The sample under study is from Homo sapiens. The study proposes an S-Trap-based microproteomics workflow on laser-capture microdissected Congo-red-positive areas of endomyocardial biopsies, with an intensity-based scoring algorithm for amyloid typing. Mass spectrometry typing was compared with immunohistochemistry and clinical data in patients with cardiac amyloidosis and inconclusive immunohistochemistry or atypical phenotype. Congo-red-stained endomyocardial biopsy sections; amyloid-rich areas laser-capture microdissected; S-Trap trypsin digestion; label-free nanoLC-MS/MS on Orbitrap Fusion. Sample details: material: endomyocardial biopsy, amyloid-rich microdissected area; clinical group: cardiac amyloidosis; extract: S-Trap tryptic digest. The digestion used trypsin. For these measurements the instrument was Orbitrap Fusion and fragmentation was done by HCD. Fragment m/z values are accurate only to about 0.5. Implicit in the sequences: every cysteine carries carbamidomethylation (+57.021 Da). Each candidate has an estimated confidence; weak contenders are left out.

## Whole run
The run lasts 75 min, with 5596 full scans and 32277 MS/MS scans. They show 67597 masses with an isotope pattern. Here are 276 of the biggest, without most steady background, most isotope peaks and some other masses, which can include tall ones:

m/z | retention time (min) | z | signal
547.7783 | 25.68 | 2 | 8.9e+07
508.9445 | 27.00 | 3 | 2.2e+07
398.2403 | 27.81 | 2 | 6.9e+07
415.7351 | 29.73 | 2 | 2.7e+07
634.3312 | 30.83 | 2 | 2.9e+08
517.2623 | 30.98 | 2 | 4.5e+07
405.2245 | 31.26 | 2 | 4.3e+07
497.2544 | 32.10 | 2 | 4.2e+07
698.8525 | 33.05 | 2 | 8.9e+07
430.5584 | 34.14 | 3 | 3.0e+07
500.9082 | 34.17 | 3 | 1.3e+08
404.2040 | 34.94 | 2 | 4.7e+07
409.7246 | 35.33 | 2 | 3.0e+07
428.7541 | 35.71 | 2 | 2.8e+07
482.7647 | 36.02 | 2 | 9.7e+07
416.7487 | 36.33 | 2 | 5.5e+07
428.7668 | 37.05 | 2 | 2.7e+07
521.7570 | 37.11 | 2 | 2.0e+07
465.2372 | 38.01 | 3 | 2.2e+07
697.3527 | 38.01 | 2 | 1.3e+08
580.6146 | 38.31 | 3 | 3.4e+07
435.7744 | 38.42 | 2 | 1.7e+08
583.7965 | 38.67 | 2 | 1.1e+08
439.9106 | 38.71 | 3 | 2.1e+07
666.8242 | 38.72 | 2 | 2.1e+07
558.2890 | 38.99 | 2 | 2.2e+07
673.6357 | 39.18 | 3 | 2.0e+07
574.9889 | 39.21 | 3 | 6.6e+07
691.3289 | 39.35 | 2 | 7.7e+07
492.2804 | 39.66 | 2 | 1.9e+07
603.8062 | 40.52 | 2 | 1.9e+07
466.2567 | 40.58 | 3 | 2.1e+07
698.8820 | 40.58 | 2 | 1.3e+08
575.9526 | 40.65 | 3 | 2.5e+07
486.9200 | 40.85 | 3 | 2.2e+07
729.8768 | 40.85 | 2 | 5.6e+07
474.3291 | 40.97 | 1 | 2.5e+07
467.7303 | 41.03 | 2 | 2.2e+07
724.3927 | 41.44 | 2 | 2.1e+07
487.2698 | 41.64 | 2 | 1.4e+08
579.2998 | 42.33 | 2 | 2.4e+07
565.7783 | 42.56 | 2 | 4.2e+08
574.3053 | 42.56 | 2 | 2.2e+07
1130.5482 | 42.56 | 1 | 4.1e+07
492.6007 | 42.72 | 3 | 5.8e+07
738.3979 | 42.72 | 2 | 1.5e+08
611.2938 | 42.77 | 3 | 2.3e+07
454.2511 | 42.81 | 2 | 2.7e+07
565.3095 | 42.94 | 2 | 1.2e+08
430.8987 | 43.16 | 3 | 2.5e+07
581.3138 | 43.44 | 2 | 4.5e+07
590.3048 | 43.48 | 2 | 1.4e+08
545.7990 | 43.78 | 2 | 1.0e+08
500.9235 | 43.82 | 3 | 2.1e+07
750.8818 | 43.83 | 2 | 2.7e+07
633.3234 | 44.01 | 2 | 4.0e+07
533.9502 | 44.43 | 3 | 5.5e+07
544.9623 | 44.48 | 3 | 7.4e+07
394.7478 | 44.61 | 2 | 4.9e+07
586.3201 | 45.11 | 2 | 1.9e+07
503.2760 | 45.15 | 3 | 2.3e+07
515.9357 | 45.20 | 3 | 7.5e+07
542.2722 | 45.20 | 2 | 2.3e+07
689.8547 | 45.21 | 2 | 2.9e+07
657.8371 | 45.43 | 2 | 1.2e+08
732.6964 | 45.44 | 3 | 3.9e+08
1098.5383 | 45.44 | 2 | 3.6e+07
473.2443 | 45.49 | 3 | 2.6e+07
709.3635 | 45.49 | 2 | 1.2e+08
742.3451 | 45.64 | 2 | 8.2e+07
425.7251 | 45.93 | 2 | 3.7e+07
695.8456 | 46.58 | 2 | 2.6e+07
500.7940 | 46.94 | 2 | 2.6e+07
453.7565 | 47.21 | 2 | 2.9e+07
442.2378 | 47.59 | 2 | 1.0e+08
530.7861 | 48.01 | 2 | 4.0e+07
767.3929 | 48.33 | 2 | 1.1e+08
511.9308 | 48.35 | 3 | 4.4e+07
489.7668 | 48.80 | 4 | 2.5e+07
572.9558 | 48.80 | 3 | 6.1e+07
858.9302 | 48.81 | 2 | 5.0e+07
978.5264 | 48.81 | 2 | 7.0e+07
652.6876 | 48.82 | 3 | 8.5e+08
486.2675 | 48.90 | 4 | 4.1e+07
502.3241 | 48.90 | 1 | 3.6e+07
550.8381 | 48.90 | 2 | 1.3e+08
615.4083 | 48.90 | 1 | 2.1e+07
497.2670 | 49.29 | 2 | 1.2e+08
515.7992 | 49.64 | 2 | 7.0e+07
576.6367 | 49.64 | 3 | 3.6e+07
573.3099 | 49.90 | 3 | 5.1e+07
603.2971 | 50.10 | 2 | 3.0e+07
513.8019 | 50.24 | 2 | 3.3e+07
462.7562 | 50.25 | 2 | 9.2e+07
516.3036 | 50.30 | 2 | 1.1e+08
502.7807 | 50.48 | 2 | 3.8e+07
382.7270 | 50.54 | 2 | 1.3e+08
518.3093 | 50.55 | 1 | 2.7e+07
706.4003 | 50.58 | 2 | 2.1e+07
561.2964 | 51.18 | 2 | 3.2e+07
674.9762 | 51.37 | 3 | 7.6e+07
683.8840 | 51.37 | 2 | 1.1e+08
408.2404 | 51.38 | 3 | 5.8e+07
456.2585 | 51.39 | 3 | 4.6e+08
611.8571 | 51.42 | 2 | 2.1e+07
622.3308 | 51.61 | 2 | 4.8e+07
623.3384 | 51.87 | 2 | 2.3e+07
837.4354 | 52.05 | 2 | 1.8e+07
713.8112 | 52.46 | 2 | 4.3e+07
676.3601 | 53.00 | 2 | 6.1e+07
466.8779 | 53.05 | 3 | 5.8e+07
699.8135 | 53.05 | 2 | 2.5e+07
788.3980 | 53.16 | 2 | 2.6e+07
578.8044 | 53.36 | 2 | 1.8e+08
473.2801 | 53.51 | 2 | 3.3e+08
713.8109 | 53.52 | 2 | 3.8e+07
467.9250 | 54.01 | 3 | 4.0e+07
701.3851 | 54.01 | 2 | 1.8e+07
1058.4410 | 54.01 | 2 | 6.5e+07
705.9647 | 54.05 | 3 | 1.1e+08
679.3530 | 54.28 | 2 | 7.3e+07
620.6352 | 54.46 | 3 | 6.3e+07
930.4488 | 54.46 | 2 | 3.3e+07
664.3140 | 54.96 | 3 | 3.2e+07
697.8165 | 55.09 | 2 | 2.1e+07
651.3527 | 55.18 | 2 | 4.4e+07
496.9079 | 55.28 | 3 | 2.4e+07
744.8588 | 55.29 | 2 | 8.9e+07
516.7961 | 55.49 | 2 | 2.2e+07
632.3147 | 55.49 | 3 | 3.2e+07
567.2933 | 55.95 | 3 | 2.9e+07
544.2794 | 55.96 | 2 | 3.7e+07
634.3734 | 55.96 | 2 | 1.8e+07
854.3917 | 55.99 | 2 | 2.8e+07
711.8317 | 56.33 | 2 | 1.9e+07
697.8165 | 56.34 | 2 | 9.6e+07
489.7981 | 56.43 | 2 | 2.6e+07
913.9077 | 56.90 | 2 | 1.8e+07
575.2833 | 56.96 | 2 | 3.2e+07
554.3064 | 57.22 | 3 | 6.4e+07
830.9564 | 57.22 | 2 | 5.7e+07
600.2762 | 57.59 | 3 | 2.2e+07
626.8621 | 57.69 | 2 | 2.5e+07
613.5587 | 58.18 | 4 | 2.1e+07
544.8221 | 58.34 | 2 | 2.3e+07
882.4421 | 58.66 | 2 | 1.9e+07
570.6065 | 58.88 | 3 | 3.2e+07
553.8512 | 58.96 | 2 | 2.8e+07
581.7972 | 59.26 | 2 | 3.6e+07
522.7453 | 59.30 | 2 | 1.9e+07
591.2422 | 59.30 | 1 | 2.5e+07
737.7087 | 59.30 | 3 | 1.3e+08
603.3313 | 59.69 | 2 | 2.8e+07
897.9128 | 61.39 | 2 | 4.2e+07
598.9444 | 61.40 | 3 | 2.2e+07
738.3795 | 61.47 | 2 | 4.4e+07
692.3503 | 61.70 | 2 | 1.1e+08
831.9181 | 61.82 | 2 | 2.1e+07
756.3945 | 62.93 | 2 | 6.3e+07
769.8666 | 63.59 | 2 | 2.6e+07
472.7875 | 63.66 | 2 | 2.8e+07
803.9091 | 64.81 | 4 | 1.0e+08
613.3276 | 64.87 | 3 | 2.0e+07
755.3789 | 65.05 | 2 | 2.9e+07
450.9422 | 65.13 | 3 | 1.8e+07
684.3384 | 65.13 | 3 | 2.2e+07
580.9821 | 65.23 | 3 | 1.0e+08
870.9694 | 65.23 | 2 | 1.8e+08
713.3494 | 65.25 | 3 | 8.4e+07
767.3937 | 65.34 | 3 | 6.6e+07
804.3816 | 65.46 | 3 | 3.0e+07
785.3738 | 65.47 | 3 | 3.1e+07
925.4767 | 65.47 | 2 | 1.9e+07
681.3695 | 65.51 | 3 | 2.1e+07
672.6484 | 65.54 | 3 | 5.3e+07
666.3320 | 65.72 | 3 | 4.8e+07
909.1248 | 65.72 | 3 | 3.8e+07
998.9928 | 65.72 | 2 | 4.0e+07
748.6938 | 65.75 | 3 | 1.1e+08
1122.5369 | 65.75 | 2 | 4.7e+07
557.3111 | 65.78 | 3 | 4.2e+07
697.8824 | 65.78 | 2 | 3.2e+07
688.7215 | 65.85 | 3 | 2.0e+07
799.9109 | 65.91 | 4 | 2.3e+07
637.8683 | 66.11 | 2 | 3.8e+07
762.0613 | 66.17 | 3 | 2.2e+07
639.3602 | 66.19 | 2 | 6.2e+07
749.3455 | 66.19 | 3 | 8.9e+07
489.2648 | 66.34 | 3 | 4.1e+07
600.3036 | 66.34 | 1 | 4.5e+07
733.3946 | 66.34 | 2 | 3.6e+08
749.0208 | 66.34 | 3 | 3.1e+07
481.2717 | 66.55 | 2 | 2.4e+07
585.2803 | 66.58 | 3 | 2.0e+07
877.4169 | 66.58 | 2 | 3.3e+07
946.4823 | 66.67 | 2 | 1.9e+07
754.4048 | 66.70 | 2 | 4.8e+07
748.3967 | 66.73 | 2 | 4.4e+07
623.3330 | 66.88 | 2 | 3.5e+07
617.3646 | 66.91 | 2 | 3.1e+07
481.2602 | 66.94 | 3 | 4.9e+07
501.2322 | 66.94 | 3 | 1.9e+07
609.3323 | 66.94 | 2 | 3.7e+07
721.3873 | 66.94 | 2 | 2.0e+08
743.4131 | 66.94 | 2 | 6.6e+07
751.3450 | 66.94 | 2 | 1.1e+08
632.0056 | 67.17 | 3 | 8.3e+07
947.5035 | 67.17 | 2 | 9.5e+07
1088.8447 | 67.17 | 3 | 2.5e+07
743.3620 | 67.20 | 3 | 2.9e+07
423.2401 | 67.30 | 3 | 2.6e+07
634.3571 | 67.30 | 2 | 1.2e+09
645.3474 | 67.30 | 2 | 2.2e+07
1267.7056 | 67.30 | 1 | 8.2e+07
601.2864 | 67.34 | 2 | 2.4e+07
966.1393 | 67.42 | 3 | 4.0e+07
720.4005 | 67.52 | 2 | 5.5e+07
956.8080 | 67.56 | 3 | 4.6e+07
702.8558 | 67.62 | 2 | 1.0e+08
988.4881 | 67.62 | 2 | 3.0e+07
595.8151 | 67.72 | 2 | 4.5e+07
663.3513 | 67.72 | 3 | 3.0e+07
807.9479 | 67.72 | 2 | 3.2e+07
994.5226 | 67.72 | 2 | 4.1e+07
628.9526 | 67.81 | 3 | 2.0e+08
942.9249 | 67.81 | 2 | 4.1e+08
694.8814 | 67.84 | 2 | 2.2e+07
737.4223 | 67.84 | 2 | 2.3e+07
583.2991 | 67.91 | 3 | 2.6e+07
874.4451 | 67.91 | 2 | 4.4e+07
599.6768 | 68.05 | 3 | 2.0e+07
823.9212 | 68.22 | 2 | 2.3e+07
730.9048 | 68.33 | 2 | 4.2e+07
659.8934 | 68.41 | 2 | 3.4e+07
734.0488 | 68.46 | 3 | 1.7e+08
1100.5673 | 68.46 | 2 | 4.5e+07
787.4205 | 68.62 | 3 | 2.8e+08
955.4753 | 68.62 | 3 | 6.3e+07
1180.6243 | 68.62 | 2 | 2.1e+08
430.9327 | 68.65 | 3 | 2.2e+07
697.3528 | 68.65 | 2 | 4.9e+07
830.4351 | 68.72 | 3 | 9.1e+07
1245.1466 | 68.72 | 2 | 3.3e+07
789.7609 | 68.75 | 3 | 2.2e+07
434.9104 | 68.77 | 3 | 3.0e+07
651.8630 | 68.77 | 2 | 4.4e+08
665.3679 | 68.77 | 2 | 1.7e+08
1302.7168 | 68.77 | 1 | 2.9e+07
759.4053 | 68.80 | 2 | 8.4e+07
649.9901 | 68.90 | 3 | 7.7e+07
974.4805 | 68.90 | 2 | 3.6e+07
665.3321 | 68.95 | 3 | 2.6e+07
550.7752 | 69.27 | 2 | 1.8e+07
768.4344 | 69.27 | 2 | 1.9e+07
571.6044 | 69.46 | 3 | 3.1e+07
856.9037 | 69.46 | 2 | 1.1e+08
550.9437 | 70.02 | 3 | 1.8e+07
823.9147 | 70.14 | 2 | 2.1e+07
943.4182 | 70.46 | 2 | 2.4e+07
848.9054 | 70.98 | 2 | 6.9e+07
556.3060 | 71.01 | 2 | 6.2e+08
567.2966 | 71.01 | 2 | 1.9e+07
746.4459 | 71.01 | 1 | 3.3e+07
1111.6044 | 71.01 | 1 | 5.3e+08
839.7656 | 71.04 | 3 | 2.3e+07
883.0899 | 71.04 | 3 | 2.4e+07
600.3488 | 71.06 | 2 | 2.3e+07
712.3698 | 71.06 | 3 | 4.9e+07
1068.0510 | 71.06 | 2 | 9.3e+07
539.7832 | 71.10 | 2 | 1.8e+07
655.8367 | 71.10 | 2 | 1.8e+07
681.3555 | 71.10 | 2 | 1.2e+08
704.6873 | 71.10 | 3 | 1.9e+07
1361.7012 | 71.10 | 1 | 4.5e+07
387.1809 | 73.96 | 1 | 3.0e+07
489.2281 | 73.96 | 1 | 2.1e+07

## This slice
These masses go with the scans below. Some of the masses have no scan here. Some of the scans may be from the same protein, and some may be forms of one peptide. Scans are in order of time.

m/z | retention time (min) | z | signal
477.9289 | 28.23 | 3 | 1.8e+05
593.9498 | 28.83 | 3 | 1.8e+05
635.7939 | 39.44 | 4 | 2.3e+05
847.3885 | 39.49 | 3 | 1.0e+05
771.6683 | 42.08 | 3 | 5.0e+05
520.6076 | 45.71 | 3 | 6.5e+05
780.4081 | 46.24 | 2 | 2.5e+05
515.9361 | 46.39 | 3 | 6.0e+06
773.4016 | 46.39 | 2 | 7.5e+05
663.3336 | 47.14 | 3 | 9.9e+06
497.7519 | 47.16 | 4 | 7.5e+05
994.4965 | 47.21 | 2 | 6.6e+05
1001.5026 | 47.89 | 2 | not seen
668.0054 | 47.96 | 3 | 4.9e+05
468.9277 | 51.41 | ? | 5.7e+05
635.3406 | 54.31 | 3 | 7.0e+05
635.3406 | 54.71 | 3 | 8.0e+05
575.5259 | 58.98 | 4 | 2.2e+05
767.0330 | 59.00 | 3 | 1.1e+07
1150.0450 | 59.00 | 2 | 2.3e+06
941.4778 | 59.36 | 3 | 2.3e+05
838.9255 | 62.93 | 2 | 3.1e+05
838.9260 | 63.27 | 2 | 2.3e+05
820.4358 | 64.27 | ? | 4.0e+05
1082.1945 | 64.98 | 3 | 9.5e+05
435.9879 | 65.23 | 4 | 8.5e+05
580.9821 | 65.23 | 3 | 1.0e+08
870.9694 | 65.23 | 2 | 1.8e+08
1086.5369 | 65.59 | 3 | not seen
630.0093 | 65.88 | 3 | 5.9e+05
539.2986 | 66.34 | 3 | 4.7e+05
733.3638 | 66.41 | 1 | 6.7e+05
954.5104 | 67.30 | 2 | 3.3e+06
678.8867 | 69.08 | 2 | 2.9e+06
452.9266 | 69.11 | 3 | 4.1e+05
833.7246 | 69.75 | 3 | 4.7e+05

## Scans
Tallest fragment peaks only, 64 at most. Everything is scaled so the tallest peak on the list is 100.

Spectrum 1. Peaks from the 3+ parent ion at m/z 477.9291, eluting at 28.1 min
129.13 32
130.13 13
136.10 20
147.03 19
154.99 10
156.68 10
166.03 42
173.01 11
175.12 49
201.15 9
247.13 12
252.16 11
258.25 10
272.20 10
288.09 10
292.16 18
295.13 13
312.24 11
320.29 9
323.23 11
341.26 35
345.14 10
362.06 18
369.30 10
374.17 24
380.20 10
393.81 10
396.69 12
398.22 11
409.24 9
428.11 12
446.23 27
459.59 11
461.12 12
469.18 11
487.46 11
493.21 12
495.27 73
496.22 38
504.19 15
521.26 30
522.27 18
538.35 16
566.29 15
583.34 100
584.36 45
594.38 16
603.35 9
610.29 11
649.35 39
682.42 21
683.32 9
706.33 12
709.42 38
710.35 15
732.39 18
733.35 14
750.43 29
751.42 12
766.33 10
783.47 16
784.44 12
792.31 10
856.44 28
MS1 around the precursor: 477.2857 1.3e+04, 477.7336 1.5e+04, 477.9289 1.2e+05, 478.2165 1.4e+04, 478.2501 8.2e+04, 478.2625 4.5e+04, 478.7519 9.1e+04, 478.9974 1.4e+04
Peptide candidates: {"K(me)GSSFQTVSALHR": "very low, 35%", "other": "moderate, 65%"}
Peaks accounted for:
* 175.12 = y1
* 295.13 = y2-NH3
* 312.24 = y2
* 374.17 = b4
* 495.27 = b10-H2O²⁺
* 504.19 = b10²⁺ or b5-NH3
* 521.26 = b5
* 566.29 = y5-NH3
* 583.34 = y5
* 584.36 = y5 M+1
* 649.35 = b6
* 682.42 = y6
* 683.32 = y6 M+1
* 732.39 = b7-H2O
* 750.43 = b7
* 751.42 = b7 M+1
* 783.47 = y7

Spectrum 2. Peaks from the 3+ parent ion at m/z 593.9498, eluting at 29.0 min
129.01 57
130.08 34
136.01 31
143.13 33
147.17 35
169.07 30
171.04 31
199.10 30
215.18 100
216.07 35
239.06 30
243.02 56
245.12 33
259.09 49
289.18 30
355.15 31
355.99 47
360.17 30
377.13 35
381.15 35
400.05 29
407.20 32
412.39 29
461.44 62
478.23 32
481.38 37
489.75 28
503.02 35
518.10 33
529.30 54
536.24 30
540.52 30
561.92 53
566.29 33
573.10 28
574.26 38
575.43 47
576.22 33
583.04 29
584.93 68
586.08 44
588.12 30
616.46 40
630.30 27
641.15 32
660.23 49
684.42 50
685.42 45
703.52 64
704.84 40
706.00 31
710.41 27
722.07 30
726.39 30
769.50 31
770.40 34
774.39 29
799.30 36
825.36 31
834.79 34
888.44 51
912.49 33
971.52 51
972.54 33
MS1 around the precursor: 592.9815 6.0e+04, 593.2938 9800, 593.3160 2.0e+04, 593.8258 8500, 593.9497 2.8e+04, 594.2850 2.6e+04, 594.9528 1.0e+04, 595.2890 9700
Peptide candidates: {"LEDEEEM(ox)NAELTAK(me)K": "high, 90%"}
Peaks accounted for:
* 147.17 = y1
* 215.18 = a2
* 259.09 = y7³⁺
* 289.18 = y2
* 360.17 = y3
* 461.44 = y4
* 574.26 = y5
* 583.04 = y10²⁺
* 588.12 = precursor-H2O³⁺
* 660.23 = b11²⁺
* 703.52 = y6
* 769.50 = y13²⁺
* 774.39 = y7
* 888.44 = y8

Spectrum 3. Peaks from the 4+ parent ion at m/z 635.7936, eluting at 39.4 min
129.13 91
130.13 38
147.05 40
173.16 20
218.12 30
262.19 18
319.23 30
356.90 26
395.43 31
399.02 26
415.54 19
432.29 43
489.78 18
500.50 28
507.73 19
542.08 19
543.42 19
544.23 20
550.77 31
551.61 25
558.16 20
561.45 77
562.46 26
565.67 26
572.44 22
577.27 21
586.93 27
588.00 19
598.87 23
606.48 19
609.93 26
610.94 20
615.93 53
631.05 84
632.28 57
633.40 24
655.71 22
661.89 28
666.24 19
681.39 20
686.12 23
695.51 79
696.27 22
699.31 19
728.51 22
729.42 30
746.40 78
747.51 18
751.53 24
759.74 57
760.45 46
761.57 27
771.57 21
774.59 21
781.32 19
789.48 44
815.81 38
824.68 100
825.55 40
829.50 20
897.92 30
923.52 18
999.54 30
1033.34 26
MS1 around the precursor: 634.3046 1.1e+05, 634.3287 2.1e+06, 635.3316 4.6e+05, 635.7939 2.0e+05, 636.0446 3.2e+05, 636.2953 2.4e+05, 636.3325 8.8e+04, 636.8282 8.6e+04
Peptide candidates: {"VKEM(ox)NERLEDEEEM(ox)NAELTAK": "very high, 99%"}
Peaks accounted for:
* 129.13 = y1-H2O
* 147.05 = y1
* 218.12 = y2
* 319.23 = y3
* 432.29 = y4
* 561.45 = y5
* 562.46 = y5 M+1
* 598.87 = y15³⁺ or b14³⁺
* 631.05 = b10²⁺
* 695.51 = b11²⁺
* 729.42 = y7-NH3
* 746.40 = y7
* 747.51 = y7 M+1
* 759.74 = b12²⁺
* 824.68 = b13²⁺

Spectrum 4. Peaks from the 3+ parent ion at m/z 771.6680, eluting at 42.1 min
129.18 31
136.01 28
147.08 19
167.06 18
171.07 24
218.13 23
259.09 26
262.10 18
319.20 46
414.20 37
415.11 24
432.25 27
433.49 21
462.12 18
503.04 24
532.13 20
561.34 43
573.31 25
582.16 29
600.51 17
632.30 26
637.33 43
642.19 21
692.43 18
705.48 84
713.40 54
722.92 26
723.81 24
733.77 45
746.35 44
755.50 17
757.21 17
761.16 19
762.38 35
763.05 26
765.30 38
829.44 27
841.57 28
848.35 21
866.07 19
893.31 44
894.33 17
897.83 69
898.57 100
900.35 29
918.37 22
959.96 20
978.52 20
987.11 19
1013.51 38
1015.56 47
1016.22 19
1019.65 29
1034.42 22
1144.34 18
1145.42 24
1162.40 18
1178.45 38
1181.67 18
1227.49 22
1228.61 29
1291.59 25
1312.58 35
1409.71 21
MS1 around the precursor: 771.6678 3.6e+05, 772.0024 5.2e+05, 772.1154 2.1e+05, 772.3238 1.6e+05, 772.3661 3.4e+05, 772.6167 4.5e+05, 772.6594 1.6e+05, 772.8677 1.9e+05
Relative to scan 3, the neutral mass is about 227.16 Da lighter. The peaks in common include that scan's y1, y2, y3, y4, y5 and y7. Shifted by that mass, divided by the ion's charge: scan 3's b11²⁺ to 582.16 (b9²⁺ here).
Peptide candidates: {"EM(ox)NERLEDEEEM(ox)NAELTAK": "very high, 99%"}
Peaks accounted for:
* 147.08 = y1
* 218.13 = y2
* 259.09 = b2-H2O
* 319.20 = y3
* 414.20 = y4-H2O
* 432.25 = y4
* 561.34 = y5
* 582.16 = b9²⁺
* 632.30 = y6
* 637.33 = b10-H2O²⁺
* 746.35 = y7
* 763.05 = y13²⁺
* 841.57 = b13²⁺
* 893.31 = y8
* 894.33 = y8 M+1
* 897.83 = y15²⁺
* 900.35 = b7-H2O
* 918.37 = b7
* 1145.42 = b9-NH3
* 1162.40 = b9
* 1291.59 = b10

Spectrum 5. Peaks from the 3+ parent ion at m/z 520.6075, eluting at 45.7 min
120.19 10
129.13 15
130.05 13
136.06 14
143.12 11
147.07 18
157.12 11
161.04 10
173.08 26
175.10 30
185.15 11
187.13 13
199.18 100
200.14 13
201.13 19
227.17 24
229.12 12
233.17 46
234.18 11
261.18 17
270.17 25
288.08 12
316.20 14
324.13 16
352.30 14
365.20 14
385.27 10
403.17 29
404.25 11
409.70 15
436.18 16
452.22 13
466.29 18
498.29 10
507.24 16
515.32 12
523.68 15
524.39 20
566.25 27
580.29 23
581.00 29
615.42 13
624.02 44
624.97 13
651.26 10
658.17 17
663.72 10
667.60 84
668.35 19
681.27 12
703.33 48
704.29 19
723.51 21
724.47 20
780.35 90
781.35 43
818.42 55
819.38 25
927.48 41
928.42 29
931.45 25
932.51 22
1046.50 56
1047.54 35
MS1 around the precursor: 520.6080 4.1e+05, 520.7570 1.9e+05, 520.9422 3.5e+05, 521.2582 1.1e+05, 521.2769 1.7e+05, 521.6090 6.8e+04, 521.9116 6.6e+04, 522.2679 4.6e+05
Peptide candidates: no reliable match

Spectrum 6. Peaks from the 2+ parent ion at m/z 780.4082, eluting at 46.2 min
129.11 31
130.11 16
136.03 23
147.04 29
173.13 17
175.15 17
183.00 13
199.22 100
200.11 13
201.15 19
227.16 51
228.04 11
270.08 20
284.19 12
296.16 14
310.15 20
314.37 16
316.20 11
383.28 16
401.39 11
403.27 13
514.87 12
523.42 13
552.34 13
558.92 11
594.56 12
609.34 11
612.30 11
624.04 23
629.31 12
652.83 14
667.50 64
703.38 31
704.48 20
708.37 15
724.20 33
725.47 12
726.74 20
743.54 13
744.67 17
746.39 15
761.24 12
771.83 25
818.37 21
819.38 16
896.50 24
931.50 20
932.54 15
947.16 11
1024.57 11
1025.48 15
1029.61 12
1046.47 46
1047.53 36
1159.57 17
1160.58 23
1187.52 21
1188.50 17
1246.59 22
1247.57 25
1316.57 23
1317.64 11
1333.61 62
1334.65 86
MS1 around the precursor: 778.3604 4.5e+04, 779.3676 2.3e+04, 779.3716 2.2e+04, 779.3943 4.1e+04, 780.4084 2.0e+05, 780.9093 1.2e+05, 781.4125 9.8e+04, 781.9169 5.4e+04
Peptide candidates: no confident match

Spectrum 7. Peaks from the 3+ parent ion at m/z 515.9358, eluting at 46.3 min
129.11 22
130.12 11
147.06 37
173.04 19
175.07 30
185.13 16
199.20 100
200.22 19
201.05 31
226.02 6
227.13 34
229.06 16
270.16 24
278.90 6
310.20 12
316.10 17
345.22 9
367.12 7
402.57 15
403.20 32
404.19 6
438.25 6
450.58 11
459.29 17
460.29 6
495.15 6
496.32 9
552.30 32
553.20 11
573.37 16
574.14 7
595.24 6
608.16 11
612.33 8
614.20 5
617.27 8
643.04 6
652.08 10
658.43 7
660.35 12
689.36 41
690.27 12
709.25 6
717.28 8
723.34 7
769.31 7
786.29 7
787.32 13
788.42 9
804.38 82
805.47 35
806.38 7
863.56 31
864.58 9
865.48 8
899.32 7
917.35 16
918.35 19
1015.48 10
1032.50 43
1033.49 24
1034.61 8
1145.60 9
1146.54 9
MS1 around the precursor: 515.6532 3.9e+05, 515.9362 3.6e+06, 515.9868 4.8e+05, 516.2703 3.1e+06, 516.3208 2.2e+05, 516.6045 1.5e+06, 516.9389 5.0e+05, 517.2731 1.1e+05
Peptide candidates: {"LLSSLDIDHNQYK": "very high, 99%"}
Peaks accounted for:
* 129.11 = y1-H2O
* 147.06 = y1
* 199.20 = a2
* 227.13 = b2
* 310.20 = y2
* 345.22 = y5²⁺ or y8³⁺
* 402.57 = y6²⁺
* 438.25 = y3
* 459.29 = y7²⁺
* 496.32 = b5-H2O
* 552.30 = y4
* 553.20 = y4 M+1
* 573.37 = y9²⁺
* 617.27 = y10²⁺
* 660.35 = y11²⁺
* 689.36 = y5
* 690.27 = y5 M+1
* 717.28 = y12²⁺
* 786.29 = y6-H2O
* 787.32 = y6-NH3
* 804.38 = y6
* 805.47 = y6 M+1
* 917.35 = y7
* 1015.48 = y8-NH3
* 1032.50 = y8
* 1033.49 = y8 M+1
* 1145.60 = y9

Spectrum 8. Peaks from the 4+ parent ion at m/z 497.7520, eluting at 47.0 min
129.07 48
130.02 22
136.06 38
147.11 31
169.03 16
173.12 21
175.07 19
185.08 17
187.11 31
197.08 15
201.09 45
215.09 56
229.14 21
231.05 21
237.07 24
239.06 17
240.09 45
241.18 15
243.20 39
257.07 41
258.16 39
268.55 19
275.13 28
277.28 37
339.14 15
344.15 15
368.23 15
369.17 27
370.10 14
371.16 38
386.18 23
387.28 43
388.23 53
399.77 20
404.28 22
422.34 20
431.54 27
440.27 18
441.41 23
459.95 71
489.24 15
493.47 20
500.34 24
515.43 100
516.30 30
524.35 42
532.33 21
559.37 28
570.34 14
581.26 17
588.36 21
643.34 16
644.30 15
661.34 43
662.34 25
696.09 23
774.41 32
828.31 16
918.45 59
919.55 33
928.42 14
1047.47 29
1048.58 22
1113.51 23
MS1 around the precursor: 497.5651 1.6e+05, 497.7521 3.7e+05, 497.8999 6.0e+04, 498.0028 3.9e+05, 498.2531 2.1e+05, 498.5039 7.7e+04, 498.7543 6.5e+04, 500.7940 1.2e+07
Peptide candidates: {"LEQQVDDLEGSLEQEKK": "very high, 99%"}
Peaks accounted for:
* 129.07 = y1-H2O
* 147.11 = y1
* 215.09 = a2
* 243.20 = b2
* 257.07 = y2-H2O
* 275.13 = y2
* 371.16 = b3
* 386.18 = y3-H2O
* 404.28 = y3
* 459.95 = y8²⁺
* 493.47 = precursor-H2O⁴⁺
* 524.35 = y9²⁺
* 532.33 = y4
* 570.34 = a5
* 581.26 = b5-NH3 or y10²⁺
* 643.34 = y5-H2O
* 661.34 = y5
* 662.34 = y5 M+1
* 696.09 = y12²⁺
* 774.41 = y6
* 828.31 = b7
* 918.45 = y8
* 919.55 = y8 M+1
* 1047.47 = y9
* 1048.58 = y9 M+1

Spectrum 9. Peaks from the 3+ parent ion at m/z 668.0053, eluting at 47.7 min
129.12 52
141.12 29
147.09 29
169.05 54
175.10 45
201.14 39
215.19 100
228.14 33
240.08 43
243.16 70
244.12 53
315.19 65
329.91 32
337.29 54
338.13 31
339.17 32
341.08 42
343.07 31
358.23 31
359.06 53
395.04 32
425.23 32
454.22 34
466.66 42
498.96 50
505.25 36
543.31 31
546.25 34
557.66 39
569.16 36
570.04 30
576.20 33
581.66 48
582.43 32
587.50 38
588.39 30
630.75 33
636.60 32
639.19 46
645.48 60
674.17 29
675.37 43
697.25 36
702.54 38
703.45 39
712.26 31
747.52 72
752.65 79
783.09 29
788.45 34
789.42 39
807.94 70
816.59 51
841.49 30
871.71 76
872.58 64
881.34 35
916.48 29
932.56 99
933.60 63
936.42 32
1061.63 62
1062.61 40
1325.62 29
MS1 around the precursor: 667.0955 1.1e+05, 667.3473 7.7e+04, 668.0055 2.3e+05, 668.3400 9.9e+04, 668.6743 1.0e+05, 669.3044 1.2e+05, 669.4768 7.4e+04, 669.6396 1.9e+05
Against scan 8, this peptide measures about 14.02 Da heavier. Recurring here: scan 8's b2 and y1. Shifted by that mass, divided by the ion's charge: that scan's y4 to 546.25, y5 to 675.37, y6 to 788.45, y8 to 932.56, y8²⁺ to 466.66.
Peptide candidates: {"LEQQVDDLEGSLEQEK(me)K": "moderate, 75%", "LEQQVDDLEGSLEQE(me)KK": "very low, 10%"}
Peaks accounted for under the best match:
* 129.12 = y1-H2O
* 147.09 = y1
* 215.19 = a2
* 243.16 = b2
* 466.66 = y8²⁺
* 546.25 = y4
* 645.48 = y11²⁺
* 675.37 = y5
* 752.65 = y13²⁺
* 788.45 = y6
* 816.59 = y14²⁺
* 932.56 = y8
* 933.60 = y8 M+1
* 1061.63 = y9
* 1062.61 = y9 M+1

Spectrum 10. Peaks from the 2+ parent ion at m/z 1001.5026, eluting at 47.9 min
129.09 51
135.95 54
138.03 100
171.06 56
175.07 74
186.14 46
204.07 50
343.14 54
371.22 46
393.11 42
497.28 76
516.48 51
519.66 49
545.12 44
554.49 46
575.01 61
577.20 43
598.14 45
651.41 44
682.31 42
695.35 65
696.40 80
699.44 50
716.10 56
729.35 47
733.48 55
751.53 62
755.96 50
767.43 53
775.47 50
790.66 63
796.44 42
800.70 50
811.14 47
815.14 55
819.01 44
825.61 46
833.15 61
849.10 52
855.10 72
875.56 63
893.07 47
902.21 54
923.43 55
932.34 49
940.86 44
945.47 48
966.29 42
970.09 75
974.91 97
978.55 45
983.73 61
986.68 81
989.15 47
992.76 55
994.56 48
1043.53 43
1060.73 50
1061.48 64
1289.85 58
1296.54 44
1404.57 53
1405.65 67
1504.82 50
Peptide candidates: {"LEQQVDDLEGSLEQEK(me)K": "very low, 30%", "other": "moderate, 70%"}
Peaks accounted for:
* 129.09 = y1-H2O
* 343.14 = a3
* 371.22 = b3
* 695.35 = b6-H2O
* 696.40 = b6-NH3
* 875.56 = y7
* 932.34 = y8
* 992.76 = precursor-H2O²⁺
* 1061.48 = y9
* 1289.85 = y11
* 1404.57 = y12

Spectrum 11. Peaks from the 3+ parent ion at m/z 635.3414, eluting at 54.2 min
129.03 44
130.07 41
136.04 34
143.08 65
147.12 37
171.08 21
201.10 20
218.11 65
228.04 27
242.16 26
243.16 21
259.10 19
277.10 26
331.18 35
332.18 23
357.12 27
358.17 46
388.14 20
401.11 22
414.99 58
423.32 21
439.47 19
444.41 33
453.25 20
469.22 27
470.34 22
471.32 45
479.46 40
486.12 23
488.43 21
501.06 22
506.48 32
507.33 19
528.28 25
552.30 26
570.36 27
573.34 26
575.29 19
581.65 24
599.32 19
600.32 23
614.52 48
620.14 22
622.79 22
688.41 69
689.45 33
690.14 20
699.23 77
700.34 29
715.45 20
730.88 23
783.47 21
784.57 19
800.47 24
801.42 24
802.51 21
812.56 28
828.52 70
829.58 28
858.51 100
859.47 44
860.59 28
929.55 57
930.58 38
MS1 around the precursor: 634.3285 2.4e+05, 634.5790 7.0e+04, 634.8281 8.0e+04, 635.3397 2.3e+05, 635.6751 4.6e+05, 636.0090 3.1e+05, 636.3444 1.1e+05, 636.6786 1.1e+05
Peptide candidates: {"VK(me)NLTEEM(ox)AGLDEIIAK": "high, 85%", "other": "very low, 15%"}
Peaks accounted for:
* 129.03 = y1-H2O
* 147.12 = y1
* 201.10 = y2-NH3
* 218.11 = y2
* 242.16 = b2
* 331.18 = y3
* 414.99 = b7²⁺
* 444.41 = y4
* 469.22 = b4
* 488.43 = b8²⁺
* 552.30 = b10²⁺ or b5-H2O
* 570.36 = b5
* 573.34 = y5
* 688.41 = y6
* 689.45 = y6 M+1
* 699.23 = b6
* 700.34 = b6 M+1
* 730.88 = b13²⁺
* 783.47 = y7-H2O
* 800.47 = a7
* 828.52 = b7
* 829.58 = b7 M+1
* 858.51 = y8
* 859.47 = y8 M+1
* 929.55 = y9
* 930.58 = y9 M+1

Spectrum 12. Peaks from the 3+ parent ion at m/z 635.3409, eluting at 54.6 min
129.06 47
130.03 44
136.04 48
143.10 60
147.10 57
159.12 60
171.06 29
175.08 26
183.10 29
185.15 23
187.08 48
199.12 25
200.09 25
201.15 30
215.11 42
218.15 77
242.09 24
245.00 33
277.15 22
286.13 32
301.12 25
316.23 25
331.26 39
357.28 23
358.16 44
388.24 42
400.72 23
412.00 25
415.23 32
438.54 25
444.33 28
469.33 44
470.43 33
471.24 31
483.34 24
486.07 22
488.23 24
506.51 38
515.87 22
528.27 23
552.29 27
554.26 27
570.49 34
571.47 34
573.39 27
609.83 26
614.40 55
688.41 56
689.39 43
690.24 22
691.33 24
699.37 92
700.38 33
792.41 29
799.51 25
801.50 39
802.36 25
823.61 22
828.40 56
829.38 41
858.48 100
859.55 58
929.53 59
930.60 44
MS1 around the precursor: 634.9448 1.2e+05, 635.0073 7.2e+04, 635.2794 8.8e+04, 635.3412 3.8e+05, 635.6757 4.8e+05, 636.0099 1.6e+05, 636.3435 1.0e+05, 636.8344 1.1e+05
Same precursor as scan 11 and at about the same time. Recurring here: that scan's y1, y2, y3, y4, y5, y6, y8 and y9.
Peptide candidates: {"VK(me)NLTEEM(ox)AGLDEIIAK": "high, 85%", "other": "very low, 15%"}
Peaks accounted for:
* 129.06 = y1-H2O
* 147.10 = y1
* 218.15 = y2
* 242.09 = b2
* 331.26 = y3
* 444.33 = y4
* 469.33 = b4
* 488.23 = b8²⁺
* 552.29 = b10²⁺ or b5-H2O
* 570.49 = b5
* 573.39 = y5
* 688.41 = y6
* 699.37 = b6
* 700.38 = b6 M+1
* 801.50 = y7
* 802.36 = y7 M+1
* 828.40 = b7
* 858.48 = y8
* 859.55 = y8 M+1
* 929.53 = y9
* 930.60 = y9 M+1

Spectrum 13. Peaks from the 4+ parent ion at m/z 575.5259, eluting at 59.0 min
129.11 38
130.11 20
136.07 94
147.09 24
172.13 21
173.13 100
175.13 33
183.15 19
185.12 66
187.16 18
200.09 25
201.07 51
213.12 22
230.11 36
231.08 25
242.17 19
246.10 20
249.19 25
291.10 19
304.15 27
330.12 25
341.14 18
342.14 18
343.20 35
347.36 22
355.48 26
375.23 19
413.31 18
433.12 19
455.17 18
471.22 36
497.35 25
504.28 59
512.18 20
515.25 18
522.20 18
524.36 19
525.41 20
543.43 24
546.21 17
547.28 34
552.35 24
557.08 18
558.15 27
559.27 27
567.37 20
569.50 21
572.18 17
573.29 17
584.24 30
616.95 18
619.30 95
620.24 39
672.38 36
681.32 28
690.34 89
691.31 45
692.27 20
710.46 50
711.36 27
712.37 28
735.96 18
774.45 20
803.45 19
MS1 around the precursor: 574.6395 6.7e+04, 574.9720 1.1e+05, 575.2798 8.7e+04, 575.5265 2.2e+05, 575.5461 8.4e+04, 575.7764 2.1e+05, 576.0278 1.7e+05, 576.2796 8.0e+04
Peptide candidates: {"NDLQLQVQAEQDNLADAEER": "very high, 99%"}
Peaks accounted for:
* 175.13 = y1
* 230.11 = b2
* 304.15 = y2
* 343.20 = b3
* 433.12 = y3
* 471.22 = b4
* 504.28 = y4
* 584.24 = b5
* 619.30 = y5
* 620.24 = y5 M+1
* 690.34 = y6
* 691.31 = y6 M+1
* 712.37 = b6
* 803.45 = y7

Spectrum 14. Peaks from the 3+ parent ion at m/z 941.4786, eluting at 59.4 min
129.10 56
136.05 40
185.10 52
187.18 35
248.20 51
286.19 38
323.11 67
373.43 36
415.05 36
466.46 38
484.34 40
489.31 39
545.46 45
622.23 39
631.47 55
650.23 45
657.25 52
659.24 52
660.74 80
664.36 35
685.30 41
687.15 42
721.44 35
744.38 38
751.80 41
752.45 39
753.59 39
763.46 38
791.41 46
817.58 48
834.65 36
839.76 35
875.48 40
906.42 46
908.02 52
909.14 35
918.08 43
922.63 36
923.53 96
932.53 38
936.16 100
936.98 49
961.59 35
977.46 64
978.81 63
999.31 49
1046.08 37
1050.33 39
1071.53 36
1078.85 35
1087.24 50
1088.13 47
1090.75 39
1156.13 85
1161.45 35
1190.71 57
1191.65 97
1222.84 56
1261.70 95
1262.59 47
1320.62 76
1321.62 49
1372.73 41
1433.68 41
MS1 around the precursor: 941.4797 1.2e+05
Peptide candidates: {"ALQEAHQQALDDLQAEEDK(me)VNTLTK": "moderate, 80%", "other": "very low, 20%"}
Peaks accounted for:
* 129.10 = y1-H2O
* 185.10 = b2
* 248.20 = y2
* 489.31 = b9²⁺
* 660.74 = b12²⁺
* 751.80 = y13²⁺
* 817.58 = y7
* 906.42 = b8
* 918.08 = y24³⁺
* 923.53 = y16²⁺
* 932.53 = y8
* 977.46 = b9
* 1087.24 = y19²⁺
* 1190.71 = y10
* 1261.70 = y11
* 1262.59 = y11 M+1
* 1320.62 = b12
* 1321.62 = b12 M+1
* 1433.68 = b13

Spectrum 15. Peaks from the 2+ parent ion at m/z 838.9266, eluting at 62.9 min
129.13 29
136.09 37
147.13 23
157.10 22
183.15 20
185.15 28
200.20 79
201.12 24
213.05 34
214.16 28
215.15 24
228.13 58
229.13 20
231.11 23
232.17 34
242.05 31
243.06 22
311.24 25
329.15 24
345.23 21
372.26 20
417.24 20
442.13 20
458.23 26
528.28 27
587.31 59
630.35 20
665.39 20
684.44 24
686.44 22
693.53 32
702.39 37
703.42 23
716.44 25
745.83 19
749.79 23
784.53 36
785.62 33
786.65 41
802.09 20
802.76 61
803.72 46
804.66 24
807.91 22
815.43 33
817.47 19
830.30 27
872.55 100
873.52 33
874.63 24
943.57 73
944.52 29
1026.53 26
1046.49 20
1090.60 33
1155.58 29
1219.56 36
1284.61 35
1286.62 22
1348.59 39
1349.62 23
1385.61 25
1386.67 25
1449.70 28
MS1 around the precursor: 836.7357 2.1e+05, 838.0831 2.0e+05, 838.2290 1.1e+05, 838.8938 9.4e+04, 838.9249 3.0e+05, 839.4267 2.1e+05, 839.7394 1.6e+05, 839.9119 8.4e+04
Peptide candidates: not identified

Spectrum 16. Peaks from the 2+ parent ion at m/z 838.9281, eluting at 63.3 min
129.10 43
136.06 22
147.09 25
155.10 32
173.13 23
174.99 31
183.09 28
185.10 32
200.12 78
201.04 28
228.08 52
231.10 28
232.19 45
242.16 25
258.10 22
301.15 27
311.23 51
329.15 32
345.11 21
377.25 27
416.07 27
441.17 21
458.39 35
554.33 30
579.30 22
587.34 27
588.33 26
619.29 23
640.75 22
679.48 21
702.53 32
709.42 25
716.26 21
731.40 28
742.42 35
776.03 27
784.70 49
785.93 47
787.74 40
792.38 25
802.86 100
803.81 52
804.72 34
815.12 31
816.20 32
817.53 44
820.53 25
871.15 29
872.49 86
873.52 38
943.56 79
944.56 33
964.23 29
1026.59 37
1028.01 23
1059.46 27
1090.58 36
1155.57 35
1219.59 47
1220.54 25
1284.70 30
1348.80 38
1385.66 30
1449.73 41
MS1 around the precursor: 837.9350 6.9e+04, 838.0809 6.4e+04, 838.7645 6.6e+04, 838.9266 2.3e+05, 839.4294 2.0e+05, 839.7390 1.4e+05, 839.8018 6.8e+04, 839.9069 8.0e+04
Peptide candidates: no peptide assigned

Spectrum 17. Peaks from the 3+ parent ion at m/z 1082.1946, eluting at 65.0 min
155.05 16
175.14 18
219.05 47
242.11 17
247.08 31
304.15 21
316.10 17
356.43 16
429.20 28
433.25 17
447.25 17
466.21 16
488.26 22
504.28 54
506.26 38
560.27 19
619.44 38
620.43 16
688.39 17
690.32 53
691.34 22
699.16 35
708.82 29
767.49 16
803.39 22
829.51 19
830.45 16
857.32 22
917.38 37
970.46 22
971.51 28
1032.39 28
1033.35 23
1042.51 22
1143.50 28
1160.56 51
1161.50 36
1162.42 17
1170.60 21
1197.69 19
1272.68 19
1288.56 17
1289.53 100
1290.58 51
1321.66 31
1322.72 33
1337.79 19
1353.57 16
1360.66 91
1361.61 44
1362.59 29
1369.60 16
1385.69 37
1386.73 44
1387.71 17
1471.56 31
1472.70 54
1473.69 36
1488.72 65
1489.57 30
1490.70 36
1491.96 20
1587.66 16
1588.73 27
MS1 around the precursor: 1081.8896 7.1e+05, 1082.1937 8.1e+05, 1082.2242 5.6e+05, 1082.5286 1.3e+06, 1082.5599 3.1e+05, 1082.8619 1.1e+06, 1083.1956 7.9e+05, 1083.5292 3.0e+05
Relative to scan 13, this peptide measures about 945.49 Da heavier. Recurring here: that scan's y1, y2, y3, y4, y5, y6 and y7. Moved by the same mass: scan 13's b3 to 1288.56 (b11 here).
Peptide candidates: {"M(ox)VSLLQEKN(deam)DLQLQVQAEQDNLADAEER": "moderate, 75%", "M(ox)VSLLQEKNDLQ(deam)LQVQAEQDNLADAEER": "very low, 5%", "other": "very low, 20%"}
Peaks accounted for under the best match:
* 175.14 = y1
* 219.05 = a2
* 247.08 = b2
* 304.15 = y2
* 316.10 = b3-H2O
* 429.20 = b4-H2O
* 433.25 = y3
* 447.25 = b4
* 504.28 = y4
* 560.27 = b5
* 619.44 = y5
* 620.43 = y5 M+1
* 688.39 = b6
* 690.32 = y6
* 691.34 = y6 M+1
* 708.82 = b12²⁺
* 803.39 = y7
* 829.51 = b14²⁺
* 917.38 = y8
* 971.51 = y25³⁺
* 1032.39 = y9
* 1033.35 = y9 M+1
* 1042.51 = b9-H2O
* 1143.50 = y10-NH3
* 1160.56 = y10
* 1161.50 = y10 M+1
* 1288.56 = b11
* 1289.53 = y11
* 1290.58 = y11 M+1
* 1360.66 = y12
* 1361.61 = y12 M+1
* 1471.56 = b26²⁺
* 1488.72 = y13
* 1489.57 = y13 M+1
* 1587.66 = y14

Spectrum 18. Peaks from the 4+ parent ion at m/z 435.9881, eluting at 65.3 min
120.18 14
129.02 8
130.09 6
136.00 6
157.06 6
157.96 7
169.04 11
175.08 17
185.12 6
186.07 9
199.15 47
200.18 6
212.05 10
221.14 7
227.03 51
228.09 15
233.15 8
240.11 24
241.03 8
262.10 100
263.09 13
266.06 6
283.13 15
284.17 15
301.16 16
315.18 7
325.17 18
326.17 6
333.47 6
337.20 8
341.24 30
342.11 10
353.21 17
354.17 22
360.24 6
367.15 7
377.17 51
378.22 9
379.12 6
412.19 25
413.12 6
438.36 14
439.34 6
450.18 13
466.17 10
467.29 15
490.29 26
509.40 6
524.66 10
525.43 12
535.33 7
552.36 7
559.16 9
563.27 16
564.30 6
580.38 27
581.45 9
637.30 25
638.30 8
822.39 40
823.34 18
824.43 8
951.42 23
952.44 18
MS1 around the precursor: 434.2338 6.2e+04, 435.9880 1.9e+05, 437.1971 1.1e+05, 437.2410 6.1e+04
Peptide candidates: {"ILNPAAIPEGQFIDSR": "very high, 99%"}
Peaks accounted for:
* 120.18 = immonium F
* 157.06 = y1-H2O
* 175.08 = y1
* 199.15 = a2
* 227.03 = b2
* 262.10 = y2
* 341.24 = b3
* 377.17 = y3
* 378.22 = y3 M+1
* 438.36 = b4
* 490.29 = y4
* 509.40 = b5
* 524.66 = y9²⁺
* 552.36 = a6
* 563.27 = b6-NH3
* 564.30 = b6-NH3 M+1
* 580.38 = b6
* 637.30 = y5
* 638.30 = y5 M+1
* 822.39 = y7
* 823.34 = y7 M+1
* 951.42 = y8

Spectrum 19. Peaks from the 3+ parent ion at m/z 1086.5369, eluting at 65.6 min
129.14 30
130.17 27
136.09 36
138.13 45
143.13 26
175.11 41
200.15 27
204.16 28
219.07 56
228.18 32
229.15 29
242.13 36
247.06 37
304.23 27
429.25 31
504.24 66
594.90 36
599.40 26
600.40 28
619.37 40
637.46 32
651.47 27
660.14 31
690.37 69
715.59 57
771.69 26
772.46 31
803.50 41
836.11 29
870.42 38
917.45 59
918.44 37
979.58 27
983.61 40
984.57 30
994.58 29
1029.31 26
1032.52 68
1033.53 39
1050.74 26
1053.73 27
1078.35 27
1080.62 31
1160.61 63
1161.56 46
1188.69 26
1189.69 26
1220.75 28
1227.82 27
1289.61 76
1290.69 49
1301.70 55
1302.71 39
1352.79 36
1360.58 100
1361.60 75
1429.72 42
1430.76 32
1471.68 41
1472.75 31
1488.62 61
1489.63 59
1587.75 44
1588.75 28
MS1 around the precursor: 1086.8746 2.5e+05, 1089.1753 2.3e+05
Against scan 13, this peptide measures about 958.51 Da heavier. Recurring here: that scan's y1, y2, y4, y5, y6 and y7. Moved by the same mass: scan 13's b2 to 1188.69 (b10 here), b3 to 1301.70 (b11 here), b4 to 1429.72 (b12 here).
Peptide candidates: {"M(ox)VSLLQEK(me)NDLQLQVQAEQDNLADAEER": "moderate, 65%", "M(ox)VSLLQEKND(me)LQLQVQAEQDNLADAEER": "very low, 15%", "M(ox)VSLLQE(me)KNDLQLQVQAEQDNLADAEER": "very low, 5%", "other": "very low, 15%"}
Peaks accounted for under the best match:
* 175.11 = y1
* 219.07 = a2
* 247.06 = b2
* 304.23 = y2
* 429.25 = b4-H2O
* 504.24 = y4
* 594.90 = b10²⁺
* 619.37 = y5
* 651.47 = b11²⁺
* 690.37 = y6
* 715.59 = b12²⁺
* 803.50 = y7
* 836.11 = b14²⁺
* 917.45 = y8
* 918.44 = y8 M+1
* 1032.52 = y9
* 1033.53 = y9 M+1
* 1080.62 = precursor-H2O³⁺
* 1160.61 = y10
* 1161.56 = y10 M+1
* 1188.69 = b10
* 1289.61 = y11
* 1290.69 = y11 M+1
* 1301.70 = b11
* 1302.71 = b11 M+1
* 1360.58 = y12
* 1361.60 = y12 M+1
* 1429.72 = b12
* 1430.76 = b12 M+1
* 1488.62 = y13
* 1489.63 = y13 M+1
* 1587.75 = y14
* 1588.75 = y14 M+1

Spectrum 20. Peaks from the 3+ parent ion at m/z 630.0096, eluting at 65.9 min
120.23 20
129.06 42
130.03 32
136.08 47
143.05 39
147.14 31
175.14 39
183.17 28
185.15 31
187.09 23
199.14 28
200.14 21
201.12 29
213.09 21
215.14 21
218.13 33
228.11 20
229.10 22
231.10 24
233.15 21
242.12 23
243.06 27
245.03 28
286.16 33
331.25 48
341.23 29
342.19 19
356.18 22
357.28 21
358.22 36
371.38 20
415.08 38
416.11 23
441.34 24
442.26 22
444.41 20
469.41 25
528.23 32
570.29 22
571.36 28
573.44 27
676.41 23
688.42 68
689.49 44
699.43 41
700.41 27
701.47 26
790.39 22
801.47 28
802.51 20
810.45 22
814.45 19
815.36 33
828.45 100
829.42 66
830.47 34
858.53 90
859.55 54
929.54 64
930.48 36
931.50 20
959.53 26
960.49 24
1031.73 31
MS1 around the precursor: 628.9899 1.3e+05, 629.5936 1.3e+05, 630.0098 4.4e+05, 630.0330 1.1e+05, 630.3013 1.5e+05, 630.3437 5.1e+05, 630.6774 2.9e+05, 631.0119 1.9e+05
Relative to scan 12, this peptide measures about 15.99 Da lighter. The peaks in common include that scan's y2, y3, y4, y5, y6, y7, y8 and y9.
Peptide candidates: {"VK(me)NLTEEMAGLDEIIAK": "moderate, 80%", "other": "very low, 20%"}
Peaks accounted for:
* 129.06 = y1-H2O
* 147.14 = y1
* 201.12 = y2-NH3
* 218.13 = y2
* 242.12 = b2
* 286.16 = b5²⁺
* 331.25 = y3
* 356.18 = b3
* 441.34 = a4
* 444.41 = y4
* 469.41 = b4
* 570.29 = b5
* 573.44 = y5
* 688.42 = y6
* 699.43 = b6
* 801.47 = y7
* 810.45 = b7-H2O
* 828.45 = b7
* 829.42 = b7 M+1
* 858.53 = y8
* 859.55 = y8 M+1
* 929.54 = y9
* 930.48 = y9 M+1
* 959.53 = b8

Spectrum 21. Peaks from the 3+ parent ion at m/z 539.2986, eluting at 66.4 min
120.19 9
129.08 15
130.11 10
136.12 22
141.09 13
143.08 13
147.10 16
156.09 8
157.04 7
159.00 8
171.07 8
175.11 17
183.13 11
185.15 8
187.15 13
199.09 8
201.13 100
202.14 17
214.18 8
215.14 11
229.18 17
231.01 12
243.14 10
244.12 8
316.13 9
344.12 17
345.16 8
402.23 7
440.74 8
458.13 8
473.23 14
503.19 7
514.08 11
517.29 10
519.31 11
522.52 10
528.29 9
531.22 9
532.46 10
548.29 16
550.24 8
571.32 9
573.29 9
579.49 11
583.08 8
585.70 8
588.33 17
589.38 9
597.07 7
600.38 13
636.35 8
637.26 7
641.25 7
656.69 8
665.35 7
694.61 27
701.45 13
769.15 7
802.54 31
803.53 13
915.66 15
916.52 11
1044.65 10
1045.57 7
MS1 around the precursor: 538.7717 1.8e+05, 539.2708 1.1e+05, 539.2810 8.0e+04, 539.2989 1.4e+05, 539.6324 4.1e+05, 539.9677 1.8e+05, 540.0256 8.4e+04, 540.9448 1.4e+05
Peptide candidates: {"DIDDLELTLAK(me)VEK": "moderate, 75%", "DIDDLELTLAKVE(me)K": "very low, 10%", "other": "very low, 15%"}
Peaks accounted for under the best match:
* 147.10 = y1
* 201.13 = a2
* 229.18 = b2
* 316.13 = a3
* 344.12 = b3
* 402.23 = y7²⁺
* 458.13 = b8²⁺ or y8²⁺
* 517.29 = y4
* 550.24 = b10²⁺
* 579.49 = y10²⁺
* 588.33 = y5
* 694.61 = y12²⁺
* 701.45 = y6
* 802.54 = y7
* 803.53 = y7 M+1
* 915.66 = y8
* 916.52 = y8 M+1
* 1044.65 = y9
* 1045.57 = y9 M+1

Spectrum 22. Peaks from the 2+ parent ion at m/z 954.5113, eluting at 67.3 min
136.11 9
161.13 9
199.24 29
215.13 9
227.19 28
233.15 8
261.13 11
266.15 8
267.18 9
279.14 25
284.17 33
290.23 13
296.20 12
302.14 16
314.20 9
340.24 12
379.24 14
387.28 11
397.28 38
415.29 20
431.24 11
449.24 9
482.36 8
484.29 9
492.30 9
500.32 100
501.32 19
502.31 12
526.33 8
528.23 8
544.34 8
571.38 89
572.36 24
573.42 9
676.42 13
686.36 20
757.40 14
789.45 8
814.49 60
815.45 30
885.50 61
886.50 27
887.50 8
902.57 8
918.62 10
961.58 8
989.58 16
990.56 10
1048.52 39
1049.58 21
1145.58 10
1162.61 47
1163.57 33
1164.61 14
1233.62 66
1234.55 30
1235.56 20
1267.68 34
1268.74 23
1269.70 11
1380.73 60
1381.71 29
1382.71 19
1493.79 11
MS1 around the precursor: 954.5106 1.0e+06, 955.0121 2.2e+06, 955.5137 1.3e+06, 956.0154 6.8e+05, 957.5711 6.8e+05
Peptide candidates: {"LLSTLFANYAGADAPIEK(me)": "moderate, 75%", "LLSTLFANYAGADAPIE(me)K": "very low, 15%"}
Peaks accounted for under the best match:
* 136.11 = immonium Y
* 161.13 = y1
* 199.24 = a2
* 227.19 = b2
* 290.23 = y2
* 296.20 = b3-H2O
* 314.20 = b3
* 387.28 = a4
* 397.28 = b4-H2O
* 415.29 = b4
* 482.36 = y4-H2O
* 500.32 = y4
* 501.32 = y4 M+1
* 528.23 = b5
* 571.38 = y5
* 572.36 = y5 M+1
* 686.36 = y6
* 757.40 = y7
* 814.49 = y8
* 815.45 = y8 M+1
* 885.50 = y9
* 886.50 = y9 M+1
* 1048.52 = y10
* 1049.58 = y10 M+1
* 1145.58 = y11-NH3
* 1162.61 = y11
* 1163.57 = y11 M+1
* 1233.62 = y12
* 1234.55 = y12 M+1
* 1380.73 = y13
* 1381.71 = y13 M+1
* 1493.79 = y14

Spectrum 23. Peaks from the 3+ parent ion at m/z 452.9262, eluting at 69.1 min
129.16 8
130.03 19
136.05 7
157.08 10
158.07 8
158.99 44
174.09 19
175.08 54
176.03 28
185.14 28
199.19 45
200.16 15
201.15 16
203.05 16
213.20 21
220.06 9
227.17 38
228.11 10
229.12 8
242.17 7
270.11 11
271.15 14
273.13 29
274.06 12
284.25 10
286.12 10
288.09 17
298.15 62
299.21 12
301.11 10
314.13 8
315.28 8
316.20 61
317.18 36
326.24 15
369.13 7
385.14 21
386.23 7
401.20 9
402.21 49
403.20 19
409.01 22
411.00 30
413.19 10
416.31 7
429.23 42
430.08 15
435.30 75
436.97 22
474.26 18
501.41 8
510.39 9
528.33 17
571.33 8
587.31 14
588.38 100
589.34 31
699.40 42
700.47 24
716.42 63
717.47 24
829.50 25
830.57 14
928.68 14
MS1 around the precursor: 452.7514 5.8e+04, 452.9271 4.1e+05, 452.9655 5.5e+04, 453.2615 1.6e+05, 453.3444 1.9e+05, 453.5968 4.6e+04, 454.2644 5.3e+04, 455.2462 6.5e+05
Peptide candidates: {"DSLLVIQWNIR": "very high, 99%"}
Peaks accounted for:
* 158.99 = immonium W
* 175.08 = y1 or a2
* 185.14 = b2-H2O
* 203.05 = b2
* 288.09 = y2 or a3
* 298.15 = b3-H2O
* 316.20 = b3
* 402.21 = y3
* 403.20 = y3 M+1
* 429.23 = b4
* 430.08 = b4 M+1
* 528.33 = b5
* 571.33 = y4-NH3
* 588.38 = y4
* 589.34 = y4 M+1
* 716.42 = y5
* 717.47 = y5 M+1
* 829.50 = y6
* 830.57 = y6 M+1
* 928.68 = y7

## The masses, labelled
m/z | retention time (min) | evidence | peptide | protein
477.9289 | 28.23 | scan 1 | K(me)GSSFQTVSALHR (only a guess) | MYH7 (or a close relative), if the peptide is right
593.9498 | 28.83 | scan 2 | LEDEEEM(ox)NAELTAK(me)K | MYH7 (or a close relative)
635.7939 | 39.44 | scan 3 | VKEM(ox)NERLEDEEEM(ox)NAELTAK | MYH7 (or a close relative)
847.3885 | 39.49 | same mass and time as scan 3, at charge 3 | VKEM(ox)NERLEDEEEM(ox)NAELTAK | MYH7 (or a close relative)
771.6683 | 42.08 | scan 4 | EM(ox)NERLEDEEEM(ox)NAELTAK | MYH7 (or a close relative)
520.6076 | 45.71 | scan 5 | unassigned | -
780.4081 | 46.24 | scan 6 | unassigned | -
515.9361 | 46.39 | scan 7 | LLSSLDIDHNQYK | MYH7 (or a close relative)
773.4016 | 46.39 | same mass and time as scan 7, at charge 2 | LLSSLDIDHNQYK | MYH7 (or a close relative)
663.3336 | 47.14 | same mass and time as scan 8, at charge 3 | LEQQVDDLEGSLEQEKK | MYH7 (or a close relative)
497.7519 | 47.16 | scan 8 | LEQQVDDLEGSLEQEKK | MYH7 (or a close relative)
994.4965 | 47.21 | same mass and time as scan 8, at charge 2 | LEQQVDDLEGSLEQEKK | MYH7 (or a close relative)
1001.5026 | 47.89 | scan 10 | LEQQVDDLEGSLEQEK(me)K (only a guess) | MYH7 (or a close relative), if the peptide is right
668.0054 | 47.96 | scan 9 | LEQQVDDLEGSLEQEK(me)K (site uncertain) | MYH7 (or a close relative)
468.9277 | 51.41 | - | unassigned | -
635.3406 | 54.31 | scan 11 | VK(me)NLTEEM(ox)AGLDEIIAK | MYH7 (or a close relative)
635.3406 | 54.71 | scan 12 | VK(me)NLTEEM(ox)AGLDEIIAK | MYH7 (or a close relative)
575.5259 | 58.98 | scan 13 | NDLQLQVQAEQDNLADAEER | MYH7
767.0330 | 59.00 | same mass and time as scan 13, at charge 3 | NDLQLQVQAEQDNLADAEER | MYH7
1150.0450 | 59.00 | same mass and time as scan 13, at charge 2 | NDLQLQVQAEQDNLADAEER | MYH7
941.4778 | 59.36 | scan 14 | ALQEAHQQALDDLQAEEDK(me)VNTLTK (uncertain) | MYH7, if the peptide is right
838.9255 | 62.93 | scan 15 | unassigned | -
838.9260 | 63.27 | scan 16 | unassigned | -
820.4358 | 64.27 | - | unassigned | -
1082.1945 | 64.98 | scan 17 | M(ox)VSLLQEKN(deam)DLQLQVQAEQDNLADAEER (site uncertain) | MYH7
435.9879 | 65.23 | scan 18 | ILNPAAIPEGQFIDSR | MYH7
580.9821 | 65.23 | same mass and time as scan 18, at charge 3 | ILNPAAIPEGQFIDSR | MYH7
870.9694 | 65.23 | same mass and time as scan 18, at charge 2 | ILNPAAIPEGQFIDSR | MYH7
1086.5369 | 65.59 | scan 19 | M(ox)VSLLQEK(me)NDLQLQVQAEQDNLADAEER (site uncertain) | MYH7
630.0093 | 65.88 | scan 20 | VK(me)NLTEEMAGLDEIIAK (uncertain) | MYH7 (or a close relative), if the peptide is right
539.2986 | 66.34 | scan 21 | DIDDLELTLAK(me)VEK (site uncertain) | MYH7 (or a close relative)
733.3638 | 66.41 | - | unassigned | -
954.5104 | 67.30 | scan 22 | LLSTLFANYAGADAPIEK(me) (site uncertain) | MYH7
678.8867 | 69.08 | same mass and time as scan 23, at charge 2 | DSLLVIQWNIR | MYH7
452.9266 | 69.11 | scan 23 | DSLLVIQWNIR | MYH7
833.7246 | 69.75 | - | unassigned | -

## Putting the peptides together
- Scans 2, 3, 4, 7, 8, 9, 11, 12, 13, 17, 18, 19, 21, 22 and 23: 12 peptides of Myosin-7 (MYH7, P12883). These scans cover residues 616-633, 724-739, 745-757, 809-819, 877-904, 919-940, 953-966, 975-991 and 1027-1043 of its 1935 residues. 7 of the peptides could also come from a close relative. Scans 1, 10, 14 and 20 may belong here too.